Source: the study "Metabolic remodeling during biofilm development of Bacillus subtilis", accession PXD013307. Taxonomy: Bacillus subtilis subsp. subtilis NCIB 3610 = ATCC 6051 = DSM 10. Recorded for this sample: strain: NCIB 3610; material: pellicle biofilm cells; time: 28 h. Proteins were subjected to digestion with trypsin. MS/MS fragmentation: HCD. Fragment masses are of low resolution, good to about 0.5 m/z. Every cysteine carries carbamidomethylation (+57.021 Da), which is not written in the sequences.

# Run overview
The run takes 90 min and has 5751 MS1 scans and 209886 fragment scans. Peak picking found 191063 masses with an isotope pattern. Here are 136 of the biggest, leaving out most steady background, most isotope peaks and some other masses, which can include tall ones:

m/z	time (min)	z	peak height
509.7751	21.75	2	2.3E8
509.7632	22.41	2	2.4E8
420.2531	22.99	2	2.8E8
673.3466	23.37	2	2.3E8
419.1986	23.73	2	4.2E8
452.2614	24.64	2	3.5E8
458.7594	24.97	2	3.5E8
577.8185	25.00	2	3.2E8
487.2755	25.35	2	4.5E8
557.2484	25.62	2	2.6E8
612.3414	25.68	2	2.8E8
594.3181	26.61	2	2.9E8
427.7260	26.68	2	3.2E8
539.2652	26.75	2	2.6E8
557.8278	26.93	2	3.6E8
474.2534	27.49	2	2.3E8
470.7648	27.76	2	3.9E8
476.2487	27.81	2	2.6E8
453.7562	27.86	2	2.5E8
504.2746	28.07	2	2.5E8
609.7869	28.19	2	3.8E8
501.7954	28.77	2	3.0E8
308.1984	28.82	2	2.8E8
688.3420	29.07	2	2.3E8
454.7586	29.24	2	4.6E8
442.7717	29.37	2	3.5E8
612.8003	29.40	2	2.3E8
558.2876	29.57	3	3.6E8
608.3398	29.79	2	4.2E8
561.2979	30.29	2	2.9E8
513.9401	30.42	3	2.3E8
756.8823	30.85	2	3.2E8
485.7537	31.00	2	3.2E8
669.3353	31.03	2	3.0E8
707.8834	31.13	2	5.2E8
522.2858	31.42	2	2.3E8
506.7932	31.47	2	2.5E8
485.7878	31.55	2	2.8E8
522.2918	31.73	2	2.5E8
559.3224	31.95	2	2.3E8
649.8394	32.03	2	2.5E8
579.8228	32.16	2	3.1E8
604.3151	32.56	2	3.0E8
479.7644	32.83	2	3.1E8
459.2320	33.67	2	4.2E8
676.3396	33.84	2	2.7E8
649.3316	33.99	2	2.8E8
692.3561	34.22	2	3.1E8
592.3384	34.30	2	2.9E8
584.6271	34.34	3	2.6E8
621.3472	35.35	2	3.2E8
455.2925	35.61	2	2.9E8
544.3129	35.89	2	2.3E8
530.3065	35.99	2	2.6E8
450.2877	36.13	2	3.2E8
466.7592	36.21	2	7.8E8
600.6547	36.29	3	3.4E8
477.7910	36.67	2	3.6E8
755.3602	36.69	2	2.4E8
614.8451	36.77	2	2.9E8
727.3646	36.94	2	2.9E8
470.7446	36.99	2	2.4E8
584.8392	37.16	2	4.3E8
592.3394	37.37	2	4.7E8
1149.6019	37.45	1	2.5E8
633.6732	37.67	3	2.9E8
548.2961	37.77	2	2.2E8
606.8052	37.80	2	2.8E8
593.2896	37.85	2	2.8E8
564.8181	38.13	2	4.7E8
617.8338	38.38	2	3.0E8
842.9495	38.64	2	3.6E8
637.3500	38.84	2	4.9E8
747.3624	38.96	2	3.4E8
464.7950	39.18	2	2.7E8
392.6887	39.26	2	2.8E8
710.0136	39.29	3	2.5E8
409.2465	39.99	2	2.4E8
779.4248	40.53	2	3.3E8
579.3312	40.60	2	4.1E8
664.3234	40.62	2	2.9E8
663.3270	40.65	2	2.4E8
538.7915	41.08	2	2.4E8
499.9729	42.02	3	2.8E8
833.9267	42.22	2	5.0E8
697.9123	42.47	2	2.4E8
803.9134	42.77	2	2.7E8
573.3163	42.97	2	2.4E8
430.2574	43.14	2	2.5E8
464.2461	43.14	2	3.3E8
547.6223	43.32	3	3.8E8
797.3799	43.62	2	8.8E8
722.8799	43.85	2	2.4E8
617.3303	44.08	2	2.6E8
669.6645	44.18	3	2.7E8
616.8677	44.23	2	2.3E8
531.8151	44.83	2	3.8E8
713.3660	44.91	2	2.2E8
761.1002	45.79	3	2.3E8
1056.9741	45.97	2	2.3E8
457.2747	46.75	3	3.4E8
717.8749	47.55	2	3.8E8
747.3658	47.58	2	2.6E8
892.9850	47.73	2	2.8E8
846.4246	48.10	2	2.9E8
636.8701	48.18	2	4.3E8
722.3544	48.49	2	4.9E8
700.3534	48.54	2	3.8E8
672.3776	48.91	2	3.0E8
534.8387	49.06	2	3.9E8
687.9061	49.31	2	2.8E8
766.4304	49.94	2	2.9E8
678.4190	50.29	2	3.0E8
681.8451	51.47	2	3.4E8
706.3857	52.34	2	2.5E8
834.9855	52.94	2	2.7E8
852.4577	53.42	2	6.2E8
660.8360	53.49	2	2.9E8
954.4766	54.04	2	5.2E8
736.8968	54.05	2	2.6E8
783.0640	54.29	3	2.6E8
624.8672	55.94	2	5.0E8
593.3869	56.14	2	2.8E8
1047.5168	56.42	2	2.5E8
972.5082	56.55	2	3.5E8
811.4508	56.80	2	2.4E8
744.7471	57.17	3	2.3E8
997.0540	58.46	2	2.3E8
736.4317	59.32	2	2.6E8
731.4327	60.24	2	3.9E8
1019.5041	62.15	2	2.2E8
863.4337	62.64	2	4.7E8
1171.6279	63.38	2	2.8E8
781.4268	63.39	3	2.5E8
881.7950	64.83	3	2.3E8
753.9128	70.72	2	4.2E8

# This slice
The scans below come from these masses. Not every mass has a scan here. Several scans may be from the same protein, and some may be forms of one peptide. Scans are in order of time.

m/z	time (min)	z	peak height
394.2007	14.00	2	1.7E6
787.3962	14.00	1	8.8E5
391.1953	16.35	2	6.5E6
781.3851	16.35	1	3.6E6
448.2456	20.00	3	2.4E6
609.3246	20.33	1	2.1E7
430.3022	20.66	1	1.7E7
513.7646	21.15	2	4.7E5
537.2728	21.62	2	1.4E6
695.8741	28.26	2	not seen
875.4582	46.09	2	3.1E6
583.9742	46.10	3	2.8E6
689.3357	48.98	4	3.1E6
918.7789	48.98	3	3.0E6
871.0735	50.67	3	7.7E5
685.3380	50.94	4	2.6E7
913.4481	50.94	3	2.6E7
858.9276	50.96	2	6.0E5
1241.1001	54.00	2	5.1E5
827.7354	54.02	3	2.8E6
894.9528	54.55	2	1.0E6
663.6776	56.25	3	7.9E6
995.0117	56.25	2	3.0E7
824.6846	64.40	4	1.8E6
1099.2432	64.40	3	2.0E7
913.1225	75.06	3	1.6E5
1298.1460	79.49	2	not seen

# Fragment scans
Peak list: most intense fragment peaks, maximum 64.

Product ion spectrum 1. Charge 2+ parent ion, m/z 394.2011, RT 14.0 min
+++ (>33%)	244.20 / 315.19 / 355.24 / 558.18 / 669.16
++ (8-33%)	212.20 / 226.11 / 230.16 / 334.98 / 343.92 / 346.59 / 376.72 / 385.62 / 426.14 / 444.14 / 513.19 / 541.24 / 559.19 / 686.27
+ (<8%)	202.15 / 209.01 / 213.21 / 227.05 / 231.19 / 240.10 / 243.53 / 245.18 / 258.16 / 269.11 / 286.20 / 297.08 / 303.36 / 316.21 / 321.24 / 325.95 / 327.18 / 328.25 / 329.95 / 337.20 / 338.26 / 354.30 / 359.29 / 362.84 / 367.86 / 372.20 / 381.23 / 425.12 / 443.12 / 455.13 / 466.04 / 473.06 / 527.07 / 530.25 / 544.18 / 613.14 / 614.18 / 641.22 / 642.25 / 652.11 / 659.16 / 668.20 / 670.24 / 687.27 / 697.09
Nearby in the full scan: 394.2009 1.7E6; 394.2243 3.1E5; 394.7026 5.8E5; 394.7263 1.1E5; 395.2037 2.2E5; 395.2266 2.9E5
Best hit: TQNEAPK 0.99
Identified fragments: 202.15: a2; 226.11: y2-H2O; 230.16: b2; 244.20: y2; 297.08: y3-H2O; 315.19: y3; 343.92: y6++ or b3; 385.62: parent-H2O++; 426.14: y4-H2O; 444.14: y4; 455.13: b4-H2O; 473.06: b4; 541.24: y5-NH3; 544.18: b5; 558.18: y5; 559.19: y5 13C; 641.22: b6; 686.27: y6; 687.27: y6 13C

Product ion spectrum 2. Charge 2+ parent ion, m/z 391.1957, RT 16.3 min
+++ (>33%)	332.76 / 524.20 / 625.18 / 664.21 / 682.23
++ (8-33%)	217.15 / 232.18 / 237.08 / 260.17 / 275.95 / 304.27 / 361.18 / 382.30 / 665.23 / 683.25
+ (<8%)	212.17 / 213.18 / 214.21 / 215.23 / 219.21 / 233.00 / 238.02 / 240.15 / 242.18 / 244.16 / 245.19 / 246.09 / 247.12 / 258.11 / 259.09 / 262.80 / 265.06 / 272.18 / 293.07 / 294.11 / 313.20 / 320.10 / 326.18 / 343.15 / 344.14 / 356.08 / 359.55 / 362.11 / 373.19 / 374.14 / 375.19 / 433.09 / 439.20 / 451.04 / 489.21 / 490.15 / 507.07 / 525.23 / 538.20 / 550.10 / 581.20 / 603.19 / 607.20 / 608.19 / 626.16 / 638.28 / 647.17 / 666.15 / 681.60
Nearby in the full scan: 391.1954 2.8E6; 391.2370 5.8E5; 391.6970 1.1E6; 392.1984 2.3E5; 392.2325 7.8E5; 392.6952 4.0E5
Best hit: VGTYEGR 0.99
Identified fragments: 232.18: y2; 258.11: b3; 304.27: y5-H2O++; 313.20: y5++; 332.76: y6-H2O++; 343.15: y3-H2O; 361.18: y3; 362.11: y3 13C; 382.30: parent-H2O++; 524.20: y4; 525.23: y4 13C; 607.20: b6; 625.18: y5; 626.16: y5 13C; 682.23: y6; 683.25: y6 13C

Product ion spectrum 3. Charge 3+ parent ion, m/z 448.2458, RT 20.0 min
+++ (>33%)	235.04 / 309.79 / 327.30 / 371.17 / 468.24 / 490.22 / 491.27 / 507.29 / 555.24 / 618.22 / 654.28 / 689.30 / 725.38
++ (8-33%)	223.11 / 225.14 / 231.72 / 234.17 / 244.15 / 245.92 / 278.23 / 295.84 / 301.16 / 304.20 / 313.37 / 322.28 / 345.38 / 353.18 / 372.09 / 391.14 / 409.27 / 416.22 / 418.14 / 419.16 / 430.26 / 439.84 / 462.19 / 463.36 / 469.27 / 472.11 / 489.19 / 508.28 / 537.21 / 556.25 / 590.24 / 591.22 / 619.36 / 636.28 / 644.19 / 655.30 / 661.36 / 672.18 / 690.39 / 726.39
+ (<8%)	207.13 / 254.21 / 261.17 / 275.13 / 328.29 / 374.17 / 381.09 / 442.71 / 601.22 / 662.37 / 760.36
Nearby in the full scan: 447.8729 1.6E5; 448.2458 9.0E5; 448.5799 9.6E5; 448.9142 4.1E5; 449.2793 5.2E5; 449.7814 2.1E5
Best hit: RLGYQAVSPHSK 0.99
Identified fragments: 234.17: y2; 278.23: y5++; 309.79: b5++; 327.30: b3 or y6++; 345.38: b6++; 353.18: y3-H2O; 371.17: y3; 372.09: y3 13C; 468.24: y4; 469.27: y4 13C; 490.22: b4; 491.27: b4 13C; 537.21: y10++ or y5-H2O; 555.24: y5; 556.25: y5 13C; 601.22: b5-NH3; 618.22: b5; 619.36: b5 13C; 654.28: y6; 655.30: y6 13C; 689.30: b6; 690.39: b6 13C; 725.38: y7; 726.39: y7 13C

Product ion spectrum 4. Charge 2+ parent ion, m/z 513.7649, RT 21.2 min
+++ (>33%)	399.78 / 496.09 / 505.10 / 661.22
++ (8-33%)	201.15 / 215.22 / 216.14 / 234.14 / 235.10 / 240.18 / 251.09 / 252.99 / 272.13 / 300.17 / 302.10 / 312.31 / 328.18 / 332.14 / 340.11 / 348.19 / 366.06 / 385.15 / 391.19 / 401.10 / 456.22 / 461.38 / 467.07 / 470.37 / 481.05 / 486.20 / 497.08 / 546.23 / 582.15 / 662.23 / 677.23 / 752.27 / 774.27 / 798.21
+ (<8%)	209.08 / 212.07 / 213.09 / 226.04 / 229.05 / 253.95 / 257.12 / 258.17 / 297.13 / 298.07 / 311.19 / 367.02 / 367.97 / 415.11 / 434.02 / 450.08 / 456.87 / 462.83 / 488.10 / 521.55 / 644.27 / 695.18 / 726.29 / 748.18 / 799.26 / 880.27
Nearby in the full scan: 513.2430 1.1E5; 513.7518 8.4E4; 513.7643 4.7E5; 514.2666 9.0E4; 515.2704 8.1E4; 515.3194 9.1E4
Best hit: DLHDTLGQK 0.99
Identified fragments: 201.15: a2; 229.05: b2; 257.12: y2-H2O; 332.14: y3; 348.19: b6++ or b3-H2O; 366.06: b3; 367.02: b3 13C; 399.78: y7++; 456.22: y8++; 481.05: b4; 546.23: y5; 582.15: b5; 644.27: y6-NH3; 661.22: y6; 662.23: y6 13C; 677.23: b6-H2O; 695.18: b6; 752.27: b7; 798.21: y7; 799.26: y7 13C; 880.27: b8

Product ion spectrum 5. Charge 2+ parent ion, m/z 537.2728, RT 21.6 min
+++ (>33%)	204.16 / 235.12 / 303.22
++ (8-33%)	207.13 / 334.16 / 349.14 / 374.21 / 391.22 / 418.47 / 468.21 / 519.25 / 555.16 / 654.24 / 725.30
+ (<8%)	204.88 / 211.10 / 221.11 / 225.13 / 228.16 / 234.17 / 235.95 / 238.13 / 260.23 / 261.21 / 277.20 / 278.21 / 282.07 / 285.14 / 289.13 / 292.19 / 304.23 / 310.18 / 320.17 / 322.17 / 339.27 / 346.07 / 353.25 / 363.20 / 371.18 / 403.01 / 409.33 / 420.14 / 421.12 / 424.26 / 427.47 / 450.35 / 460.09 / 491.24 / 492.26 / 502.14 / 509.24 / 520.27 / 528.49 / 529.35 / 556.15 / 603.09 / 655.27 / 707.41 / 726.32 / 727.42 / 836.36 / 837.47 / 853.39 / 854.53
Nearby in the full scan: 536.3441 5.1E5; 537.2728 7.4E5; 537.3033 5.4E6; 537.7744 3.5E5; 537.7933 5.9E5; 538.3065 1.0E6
Relative to scan 3, the neutral mass is about 269.18 Da lighter. Shared peaks include scan 3's y2, y3, y4, y5, y6 and y7. Shifted by that mass: scan 3's b4 to 221.11 (b2 here), b5 to 349.14 (b3 here), b6 to 420.14 (b4 here).
Best hit: GYQAVSPHSK 0.99
Identified fragments: 221.11: b2; 234.17: y2; 349.14: b3; 353.25: y3-H2O; 363.20: y7++; 371.18: y3; 418.47: y8-H2O++; 420.14: b4; 421.12: b4 13C; 468.21: y4; 502.14: b5-NH3; 519.25: b5; 520.27: b5 13C; 555.16: y5; 556.15: y5 13C; 654.24: y6; 655.27: y6 13C; 725.30: y7; 726.32: y7 13C; 836.36: y8-NH3; 837.47: y8-NH3 13C; 853.39: y8; 854.53: y8 13C

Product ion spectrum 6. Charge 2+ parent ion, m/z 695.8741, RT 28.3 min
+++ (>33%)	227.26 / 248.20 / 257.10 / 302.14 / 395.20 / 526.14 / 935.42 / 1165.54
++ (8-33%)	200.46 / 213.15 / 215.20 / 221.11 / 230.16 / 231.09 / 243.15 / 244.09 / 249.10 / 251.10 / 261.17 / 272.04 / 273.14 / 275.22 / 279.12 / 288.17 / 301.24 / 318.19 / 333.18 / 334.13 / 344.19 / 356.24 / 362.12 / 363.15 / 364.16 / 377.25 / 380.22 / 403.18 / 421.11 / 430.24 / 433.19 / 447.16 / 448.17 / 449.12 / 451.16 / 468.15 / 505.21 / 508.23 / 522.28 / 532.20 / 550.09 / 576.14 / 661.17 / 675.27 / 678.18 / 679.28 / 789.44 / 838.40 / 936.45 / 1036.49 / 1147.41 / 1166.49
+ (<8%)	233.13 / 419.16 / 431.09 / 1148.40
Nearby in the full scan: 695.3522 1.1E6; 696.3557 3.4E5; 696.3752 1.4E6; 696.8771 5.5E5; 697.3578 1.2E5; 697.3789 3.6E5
Best hit: no peptide assigned

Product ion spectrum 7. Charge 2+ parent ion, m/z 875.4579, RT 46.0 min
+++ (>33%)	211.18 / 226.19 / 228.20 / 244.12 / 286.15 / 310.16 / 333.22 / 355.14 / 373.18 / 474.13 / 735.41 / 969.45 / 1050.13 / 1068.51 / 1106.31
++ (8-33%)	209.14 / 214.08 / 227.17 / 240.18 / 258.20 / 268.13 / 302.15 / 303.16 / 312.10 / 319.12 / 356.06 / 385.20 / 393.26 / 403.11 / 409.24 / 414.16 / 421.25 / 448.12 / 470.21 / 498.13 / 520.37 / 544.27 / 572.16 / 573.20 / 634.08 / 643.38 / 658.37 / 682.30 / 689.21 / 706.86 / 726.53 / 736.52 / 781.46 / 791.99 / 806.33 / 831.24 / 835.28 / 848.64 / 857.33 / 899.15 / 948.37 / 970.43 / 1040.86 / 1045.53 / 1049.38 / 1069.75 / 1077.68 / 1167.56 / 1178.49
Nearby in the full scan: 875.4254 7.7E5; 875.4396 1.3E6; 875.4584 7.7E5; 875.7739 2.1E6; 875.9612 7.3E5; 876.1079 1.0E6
Best hit: DKEPLVVYATSVDWK 0.99
Identified fragments: 226.19: b2-H2O; 244.12: b2; 333.22: y2; 355.14: b3-H2O; 373.18: b3; 448.12: y3; 470.21: b4; 682.30: b6; 735.41: y6; 736.52: y6 13C; 781.46: b7; 806.33: y7; 969.45: y8; 970.43: y8 13C; 1068.51: y9; 1167.56: y10

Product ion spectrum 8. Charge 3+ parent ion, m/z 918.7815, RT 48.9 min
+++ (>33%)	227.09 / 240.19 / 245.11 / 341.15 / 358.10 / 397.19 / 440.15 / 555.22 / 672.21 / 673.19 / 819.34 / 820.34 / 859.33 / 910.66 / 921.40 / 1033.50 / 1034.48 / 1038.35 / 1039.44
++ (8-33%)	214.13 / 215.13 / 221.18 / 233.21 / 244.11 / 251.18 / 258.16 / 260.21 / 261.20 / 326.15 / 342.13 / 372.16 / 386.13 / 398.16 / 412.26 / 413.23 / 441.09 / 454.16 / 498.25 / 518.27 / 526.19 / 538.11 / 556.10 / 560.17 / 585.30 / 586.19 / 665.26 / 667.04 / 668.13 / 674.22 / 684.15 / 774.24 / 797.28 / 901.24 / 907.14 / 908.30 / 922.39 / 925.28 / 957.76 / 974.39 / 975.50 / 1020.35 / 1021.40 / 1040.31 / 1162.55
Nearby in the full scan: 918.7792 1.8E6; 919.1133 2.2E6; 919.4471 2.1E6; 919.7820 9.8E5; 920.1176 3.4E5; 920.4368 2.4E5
Best hit: EKYDELM[+15.9949]LPENVDELTFSSTHLK 0.99
Identified fragments: 258.16: b2; 260.21: y2; 397.19: y3; 398.16: y3 13C; 498.25: y4; 518.27: b4-H2O; 585.30: y5; 665.26: b5; 672.21: y6; 797.28: b13++; 819.34: y7; 820.34: y7 13C; 859.33: y15++; 925.28: b7; 1020.35: b8-H2O; 1033.50: y9; 1038.35: b8; 1162.55: y10

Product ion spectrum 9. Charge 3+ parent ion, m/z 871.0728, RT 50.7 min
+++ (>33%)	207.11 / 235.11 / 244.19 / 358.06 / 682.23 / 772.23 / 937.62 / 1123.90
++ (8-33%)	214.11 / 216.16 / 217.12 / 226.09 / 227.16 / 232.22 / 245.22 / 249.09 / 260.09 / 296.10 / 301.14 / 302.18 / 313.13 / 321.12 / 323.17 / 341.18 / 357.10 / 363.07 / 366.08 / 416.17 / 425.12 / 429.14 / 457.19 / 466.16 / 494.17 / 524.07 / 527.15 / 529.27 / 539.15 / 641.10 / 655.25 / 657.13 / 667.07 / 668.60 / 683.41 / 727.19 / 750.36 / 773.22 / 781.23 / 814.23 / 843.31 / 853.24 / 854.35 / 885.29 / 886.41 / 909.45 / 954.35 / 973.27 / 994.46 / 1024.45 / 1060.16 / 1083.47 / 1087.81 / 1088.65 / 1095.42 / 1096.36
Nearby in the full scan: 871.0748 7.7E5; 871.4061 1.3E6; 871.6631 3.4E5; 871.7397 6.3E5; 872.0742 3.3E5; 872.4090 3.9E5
Compared with scan 2, the neutral mass is about 1829.82 Da heavier. Shared peaks include that scan's y2, y4 and y6.
Best hit: YAMAGMLMDQYLQADKVGTYEGR 0.99
Identified fragments: 207.11: a2; 214.11: y2-H2O; 232.22: y2; 235.11: b2; 313.13: y5++ or b6++; 366.08: b3; 466.16: a5; 494.17: b5; 524.07: y4; 682.23: y6; 683.41: y6 13C; 750.36: y13++; 781.23: y7; 909.45: y8; 937.62: y16++; 1024.45: y9; 1087.81: y19++; 1095.42: y10 or b10-NH3; 1123.90: y20++

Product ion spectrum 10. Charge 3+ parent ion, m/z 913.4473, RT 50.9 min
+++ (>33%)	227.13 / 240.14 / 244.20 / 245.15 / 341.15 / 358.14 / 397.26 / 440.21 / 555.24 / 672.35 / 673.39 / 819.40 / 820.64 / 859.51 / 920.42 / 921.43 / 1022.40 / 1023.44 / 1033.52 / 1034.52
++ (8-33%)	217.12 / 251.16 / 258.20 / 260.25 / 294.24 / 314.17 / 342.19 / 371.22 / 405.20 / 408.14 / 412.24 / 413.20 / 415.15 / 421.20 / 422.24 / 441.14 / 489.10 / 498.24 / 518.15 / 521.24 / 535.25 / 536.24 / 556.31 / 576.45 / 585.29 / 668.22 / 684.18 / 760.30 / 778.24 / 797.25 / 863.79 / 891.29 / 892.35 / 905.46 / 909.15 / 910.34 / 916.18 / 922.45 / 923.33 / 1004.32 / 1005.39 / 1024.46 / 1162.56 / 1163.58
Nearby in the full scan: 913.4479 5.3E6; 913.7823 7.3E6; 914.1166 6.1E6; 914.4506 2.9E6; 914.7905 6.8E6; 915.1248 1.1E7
Compared with scan 8, the neutral mass is about 16.00 Da lighter. Recurring here: that scan's y2, y3, y4, y5, y6, y7, y9 and y10. Shifted by that mass: scan 8's b8 to 1022.40.
Best hit: EKYDELMLPENVDELTFSSTHLK 0.99
Identified fragments: 240.14: b2-H2O; 258.20: b2; 260.25: y2; 397.26: y3; 421.20: b3; 498.24: y4; 518.15: b4-H2O; 585.29: y5; 672.35: y6; 760.30: b6-H2O; 778.24: b6; 819.40: y7; 891.29: b7-H2O; 892.35: b7-NH3; 920.42: y8; 1005.39: b8-NH3; 1022.40: b8; 1033.52: y9; 1162.56: y10

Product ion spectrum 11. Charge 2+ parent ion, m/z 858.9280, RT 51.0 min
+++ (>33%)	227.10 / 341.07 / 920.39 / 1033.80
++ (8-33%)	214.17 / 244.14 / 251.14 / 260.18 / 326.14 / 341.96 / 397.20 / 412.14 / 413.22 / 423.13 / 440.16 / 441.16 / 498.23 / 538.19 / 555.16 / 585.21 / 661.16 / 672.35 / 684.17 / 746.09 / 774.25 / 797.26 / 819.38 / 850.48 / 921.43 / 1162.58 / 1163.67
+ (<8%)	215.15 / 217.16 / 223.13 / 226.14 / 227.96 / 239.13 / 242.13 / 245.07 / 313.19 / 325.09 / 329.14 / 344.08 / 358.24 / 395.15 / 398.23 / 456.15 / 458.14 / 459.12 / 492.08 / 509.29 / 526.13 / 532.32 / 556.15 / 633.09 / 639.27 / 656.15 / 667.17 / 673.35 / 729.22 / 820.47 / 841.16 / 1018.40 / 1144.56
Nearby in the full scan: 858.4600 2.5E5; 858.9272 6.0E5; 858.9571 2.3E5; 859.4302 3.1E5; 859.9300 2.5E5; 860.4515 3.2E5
Compared with scan 10, this peptide measures about 1021.48 Da lighter. The two peak together, so the shorter may have broken off the longer in the ion source. Recurring here: scan 10's y2, y3, y4, y5, y6, y7, y8 and y10.
Best hit: PENVDELTFSSTHLK 0.99
Identified fragments: 227.10: b2; 242.13: y2-H2O; 260.18: y2; 313.19: a3; 341.07: b3; 397.20: y3; 398.23: y3 13C; 412.14: a4; 423.13: b4-NH3; 440.16: b4; 441.16: b4 13C; 498.23: y4; 538.19: b5-NH3; 555.16: b5; 556.15: b5 13C; 585.21: y5; 639.27: y11++; 656.15: a6; 667.17: b6-NH3; 672.35: y6; 673.35: y6 13C; 684.17: b6; 746.09: y13++; 797.26: b7; 819.38: y7; 820.47: y7 13C; 920.39: y8; 921.43: y8 13C; 1144.56: y10-H2O; 1162.58: y10; 1163.67: y10 13C

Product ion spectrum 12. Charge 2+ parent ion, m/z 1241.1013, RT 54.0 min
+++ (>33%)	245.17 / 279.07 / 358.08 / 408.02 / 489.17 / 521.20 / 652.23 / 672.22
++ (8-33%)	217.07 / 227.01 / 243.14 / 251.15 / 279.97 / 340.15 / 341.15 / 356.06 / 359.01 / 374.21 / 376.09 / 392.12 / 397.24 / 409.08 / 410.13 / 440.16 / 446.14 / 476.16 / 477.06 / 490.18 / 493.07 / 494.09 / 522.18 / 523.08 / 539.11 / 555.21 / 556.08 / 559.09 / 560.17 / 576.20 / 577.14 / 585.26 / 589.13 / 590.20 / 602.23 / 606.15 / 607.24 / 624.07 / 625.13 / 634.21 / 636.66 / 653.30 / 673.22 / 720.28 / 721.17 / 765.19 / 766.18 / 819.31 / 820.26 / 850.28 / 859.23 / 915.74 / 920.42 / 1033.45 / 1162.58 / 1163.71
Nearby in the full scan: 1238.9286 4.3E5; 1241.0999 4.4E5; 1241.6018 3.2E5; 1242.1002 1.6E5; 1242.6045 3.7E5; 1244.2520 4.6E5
Relative to scan 10, this peptide measures about 257.13 Da lighter. Shared peaks include scan 10's y3, y5, y6, y7, y8, y9 and y10. Shifted by that mass: scan 10's b6 to 521.20 (b4 here), b8 to 765.19 (b6 here).
Best hit: YDELMLPENVDELTFSSTHLK 0.99
Identified fragments: 243.14: y2-NH3; 251.15: a2; 279.07: b2; 397.24: y3; 408.02: b3; 409.08: b3 13C; 521.20: b4; 522.18: b4 13C; 585.26: y5; 634.21: b5-H2O; 652.23: b5; 653.30: b5 13C; 672.22: y6; 673.22: y6 13C; 765.19: b6; 819.31: y7; 920.42: y8; 1033.45: y9; 1162.58: y10; 1163.71: y10 13C

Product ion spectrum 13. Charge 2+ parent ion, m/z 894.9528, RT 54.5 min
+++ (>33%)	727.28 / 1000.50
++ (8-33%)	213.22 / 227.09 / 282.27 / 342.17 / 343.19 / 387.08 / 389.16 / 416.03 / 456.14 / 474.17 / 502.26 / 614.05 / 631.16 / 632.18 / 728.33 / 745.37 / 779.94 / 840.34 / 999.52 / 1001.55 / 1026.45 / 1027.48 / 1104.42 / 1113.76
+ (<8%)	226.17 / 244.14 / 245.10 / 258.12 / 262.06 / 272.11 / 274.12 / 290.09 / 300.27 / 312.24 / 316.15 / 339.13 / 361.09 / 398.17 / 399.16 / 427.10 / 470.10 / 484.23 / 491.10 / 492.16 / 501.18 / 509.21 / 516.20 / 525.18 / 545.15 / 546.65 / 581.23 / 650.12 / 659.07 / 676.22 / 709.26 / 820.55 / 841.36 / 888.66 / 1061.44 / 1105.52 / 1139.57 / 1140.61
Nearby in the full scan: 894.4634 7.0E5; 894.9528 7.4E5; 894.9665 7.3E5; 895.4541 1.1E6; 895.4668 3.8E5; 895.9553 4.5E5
Best hit: SADSMASLWIPQLGGQK 0.99
Identified fragments: 258.12: y2-NH3; 274.12: b3; 361.09: b4; 389.16: y4; 474.17: b5-H2O; 484.23: y5-H2O; 492.16: b5; 502.26: y5; 545.15: b6-H2O; 614.05: y11++; 632.18: b7-H2O; 650.12: b7; 709.26: y7-H2O; 727.28: y7; 728.33: y7 13C; 840.34: y8; 841.36: y8 13C; 1026.45: y9; 1027.48: y9 13C; 1139.57: y10; 1140.61: y10 13C

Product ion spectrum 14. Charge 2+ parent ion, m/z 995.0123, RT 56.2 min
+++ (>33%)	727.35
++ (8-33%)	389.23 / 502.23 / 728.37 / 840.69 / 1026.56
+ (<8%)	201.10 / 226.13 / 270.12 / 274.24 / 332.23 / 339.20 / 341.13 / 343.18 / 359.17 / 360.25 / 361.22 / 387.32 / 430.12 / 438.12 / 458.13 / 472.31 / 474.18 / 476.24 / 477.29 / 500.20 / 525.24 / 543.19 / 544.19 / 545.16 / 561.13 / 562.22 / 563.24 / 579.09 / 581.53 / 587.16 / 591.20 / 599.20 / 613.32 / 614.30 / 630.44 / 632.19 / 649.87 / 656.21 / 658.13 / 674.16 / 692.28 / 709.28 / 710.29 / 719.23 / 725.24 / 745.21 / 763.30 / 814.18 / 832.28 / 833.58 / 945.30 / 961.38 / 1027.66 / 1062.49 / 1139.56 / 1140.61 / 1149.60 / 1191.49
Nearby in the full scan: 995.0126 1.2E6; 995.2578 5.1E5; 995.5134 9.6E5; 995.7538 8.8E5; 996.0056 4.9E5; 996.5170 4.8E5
Compared with scan 13, this peptide measures about 200.12 Da heavier. Shared peaks include that scan's y4, y5, y7, y8, y9 and y10. Shifted by that mass: that scan's b3 to 474.18 (b5 here), b5 to 692.28 (b7 here).
Best hit: ISSADSMASLWIPQLGGQK 0.99
Identified fragments: 201.10: b2; 270.12: b3-H2O; 332.23: y3; 341.13: b4-H2O; 359.17: b4; 389.23: y4; 474.18: b5; 502.23: y5; 543.19: b6-H2O; 544.19: b6-H2O 13C; 613.32: y6-NH3; 630.44: y6; 692.28: b7; 727.35: y7; 728.37: y7 13C; 745.21: b8-H2O; 763.30: b8; 832.28: b9-H2O; 840.69: y8; 1026.56: y9; 1027.66: y9 13C; 1139.56: y10; 1140.61: y10 13C; 1149.60: b11

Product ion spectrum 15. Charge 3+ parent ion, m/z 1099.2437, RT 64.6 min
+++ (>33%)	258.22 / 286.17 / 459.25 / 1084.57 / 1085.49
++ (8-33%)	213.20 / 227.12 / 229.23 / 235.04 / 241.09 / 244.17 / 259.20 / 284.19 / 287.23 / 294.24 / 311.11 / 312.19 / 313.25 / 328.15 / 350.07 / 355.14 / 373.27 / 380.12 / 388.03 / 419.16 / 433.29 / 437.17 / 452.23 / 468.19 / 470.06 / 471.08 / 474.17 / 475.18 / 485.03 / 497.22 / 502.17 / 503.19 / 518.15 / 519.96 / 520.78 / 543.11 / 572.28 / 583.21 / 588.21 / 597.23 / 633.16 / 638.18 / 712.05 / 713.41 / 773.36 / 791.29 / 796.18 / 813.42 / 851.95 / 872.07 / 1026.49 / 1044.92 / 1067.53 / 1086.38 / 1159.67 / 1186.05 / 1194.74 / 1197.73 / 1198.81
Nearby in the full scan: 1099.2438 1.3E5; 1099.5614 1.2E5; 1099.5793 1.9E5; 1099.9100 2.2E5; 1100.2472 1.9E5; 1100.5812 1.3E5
Best hit: WVFSYPEQDIETVNYLNIPVDRPILFK 0.90
Identified fragments: 258.22: a2; 286.17: b2; 294.24: y2; 433.29: b3; 502.17: b4-H2O or y4-H2O; 773.36: y6; 851.95: y14++; 872.07: y22+++; 1084.57: y9; 1085.49: y9 13C; 1197.73: y10; 1198.81: y10 13C

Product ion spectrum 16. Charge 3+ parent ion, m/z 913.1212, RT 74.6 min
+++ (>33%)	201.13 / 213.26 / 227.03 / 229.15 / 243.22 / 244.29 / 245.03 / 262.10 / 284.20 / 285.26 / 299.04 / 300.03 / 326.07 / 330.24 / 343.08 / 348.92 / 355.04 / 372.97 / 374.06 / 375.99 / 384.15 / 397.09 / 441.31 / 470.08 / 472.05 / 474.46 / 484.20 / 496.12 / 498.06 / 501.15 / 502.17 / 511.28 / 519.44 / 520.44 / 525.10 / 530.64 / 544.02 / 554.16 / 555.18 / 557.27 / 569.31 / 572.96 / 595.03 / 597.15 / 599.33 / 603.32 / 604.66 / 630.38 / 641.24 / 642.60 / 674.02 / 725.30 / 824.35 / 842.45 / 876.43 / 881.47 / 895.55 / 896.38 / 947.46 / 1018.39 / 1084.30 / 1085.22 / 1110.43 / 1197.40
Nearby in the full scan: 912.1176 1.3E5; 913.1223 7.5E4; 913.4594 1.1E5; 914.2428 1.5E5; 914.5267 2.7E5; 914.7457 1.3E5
Best hit: no peptide assigned

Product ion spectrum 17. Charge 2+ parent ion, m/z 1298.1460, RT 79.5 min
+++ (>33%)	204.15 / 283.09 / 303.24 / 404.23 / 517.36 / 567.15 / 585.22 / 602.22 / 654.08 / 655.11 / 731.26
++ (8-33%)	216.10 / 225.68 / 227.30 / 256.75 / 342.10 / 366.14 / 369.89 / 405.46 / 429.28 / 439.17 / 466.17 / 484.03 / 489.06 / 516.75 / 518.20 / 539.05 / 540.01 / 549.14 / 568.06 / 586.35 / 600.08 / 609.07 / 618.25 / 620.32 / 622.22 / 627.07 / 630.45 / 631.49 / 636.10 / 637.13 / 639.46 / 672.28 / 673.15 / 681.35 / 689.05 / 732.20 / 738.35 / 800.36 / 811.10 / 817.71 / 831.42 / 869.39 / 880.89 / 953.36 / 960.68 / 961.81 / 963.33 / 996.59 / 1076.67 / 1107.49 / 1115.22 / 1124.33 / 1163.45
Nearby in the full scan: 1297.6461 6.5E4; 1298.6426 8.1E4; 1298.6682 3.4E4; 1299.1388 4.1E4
Best hit: no reliable match

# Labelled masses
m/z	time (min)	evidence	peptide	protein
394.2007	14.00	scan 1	TQNEAPK	qoxA
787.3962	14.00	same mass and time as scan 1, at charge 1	TQNEAPK	qoxA
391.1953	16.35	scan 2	VGTYEGR	qoxA
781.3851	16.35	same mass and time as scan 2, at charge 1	VGTYEGR	qoxA
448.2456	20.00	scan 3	RLGYQAVSPHSK	qoxA
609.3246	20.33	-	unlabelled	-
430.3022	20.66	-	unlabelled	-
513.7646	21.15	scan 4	DLHDTLGQK	desK
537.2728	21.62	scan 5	GYQAVSPHSK	qoxA
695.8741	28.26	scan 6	unlabelled	-
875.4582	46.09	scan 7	DKEPLVVYATSVDWK	qoxA
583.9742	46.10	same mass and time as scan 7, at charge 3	DKEPLVVYATSVDWK	qoxA
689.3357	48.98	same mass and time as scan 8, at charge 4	EKYDELM[+15.9949]LPENVDELTFSSTHLK	qoxA
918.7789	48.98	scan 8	EKYDELM[+15.9949]LPENVDELTFSSTHLK	qoxA
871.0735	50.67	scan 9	YAMAGMLMDQYLQADKVGTYEGR	qoxA
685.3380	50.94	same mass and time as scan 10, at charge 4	EKYDELMLPENVDELTFSSTHLK	qoxA
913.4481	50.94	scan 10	EKYDELMLPENVDELTFSSTHLK	qoxA
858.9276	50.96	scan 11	PENVDELTFSSTHLK	qoxA
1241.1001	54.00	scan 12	YDELMLPENVDELTFSSTHLK	qoxA
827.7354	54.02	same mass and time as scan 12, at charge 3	YDELMLPENVDELTFSSTHLK	qoxA
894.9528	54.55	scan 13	SADSMASLWIPQLGGQK	qoxA
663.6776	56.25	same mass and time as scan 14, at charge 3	ISSADSMASLWIPQLGGQK	qoxA
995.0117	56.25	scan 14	ISSADSMASLWIPQLGGQK	qoxA
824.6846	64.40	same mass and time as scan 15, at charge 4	WVFSYPEQDIETVNYLNIPVDRPILFK	qoxA
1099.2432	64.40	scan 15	WVFSYPEQDIETVNYLNIPVDRPILFK	qoxA
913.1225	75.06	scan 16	unlabelled	-
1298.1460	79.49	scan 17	unlabelled	-

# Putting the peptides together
- Scans 1, 2, 3, 5, 7, 8, 9, 10, 11, 12, 13, 14 and 15: 12 peptides of Quinol oxidase subunit 2 (qoxA, P34957). These scans cover residues 127-210, 241-247, 251-273 and 290-301 of its 321 residues.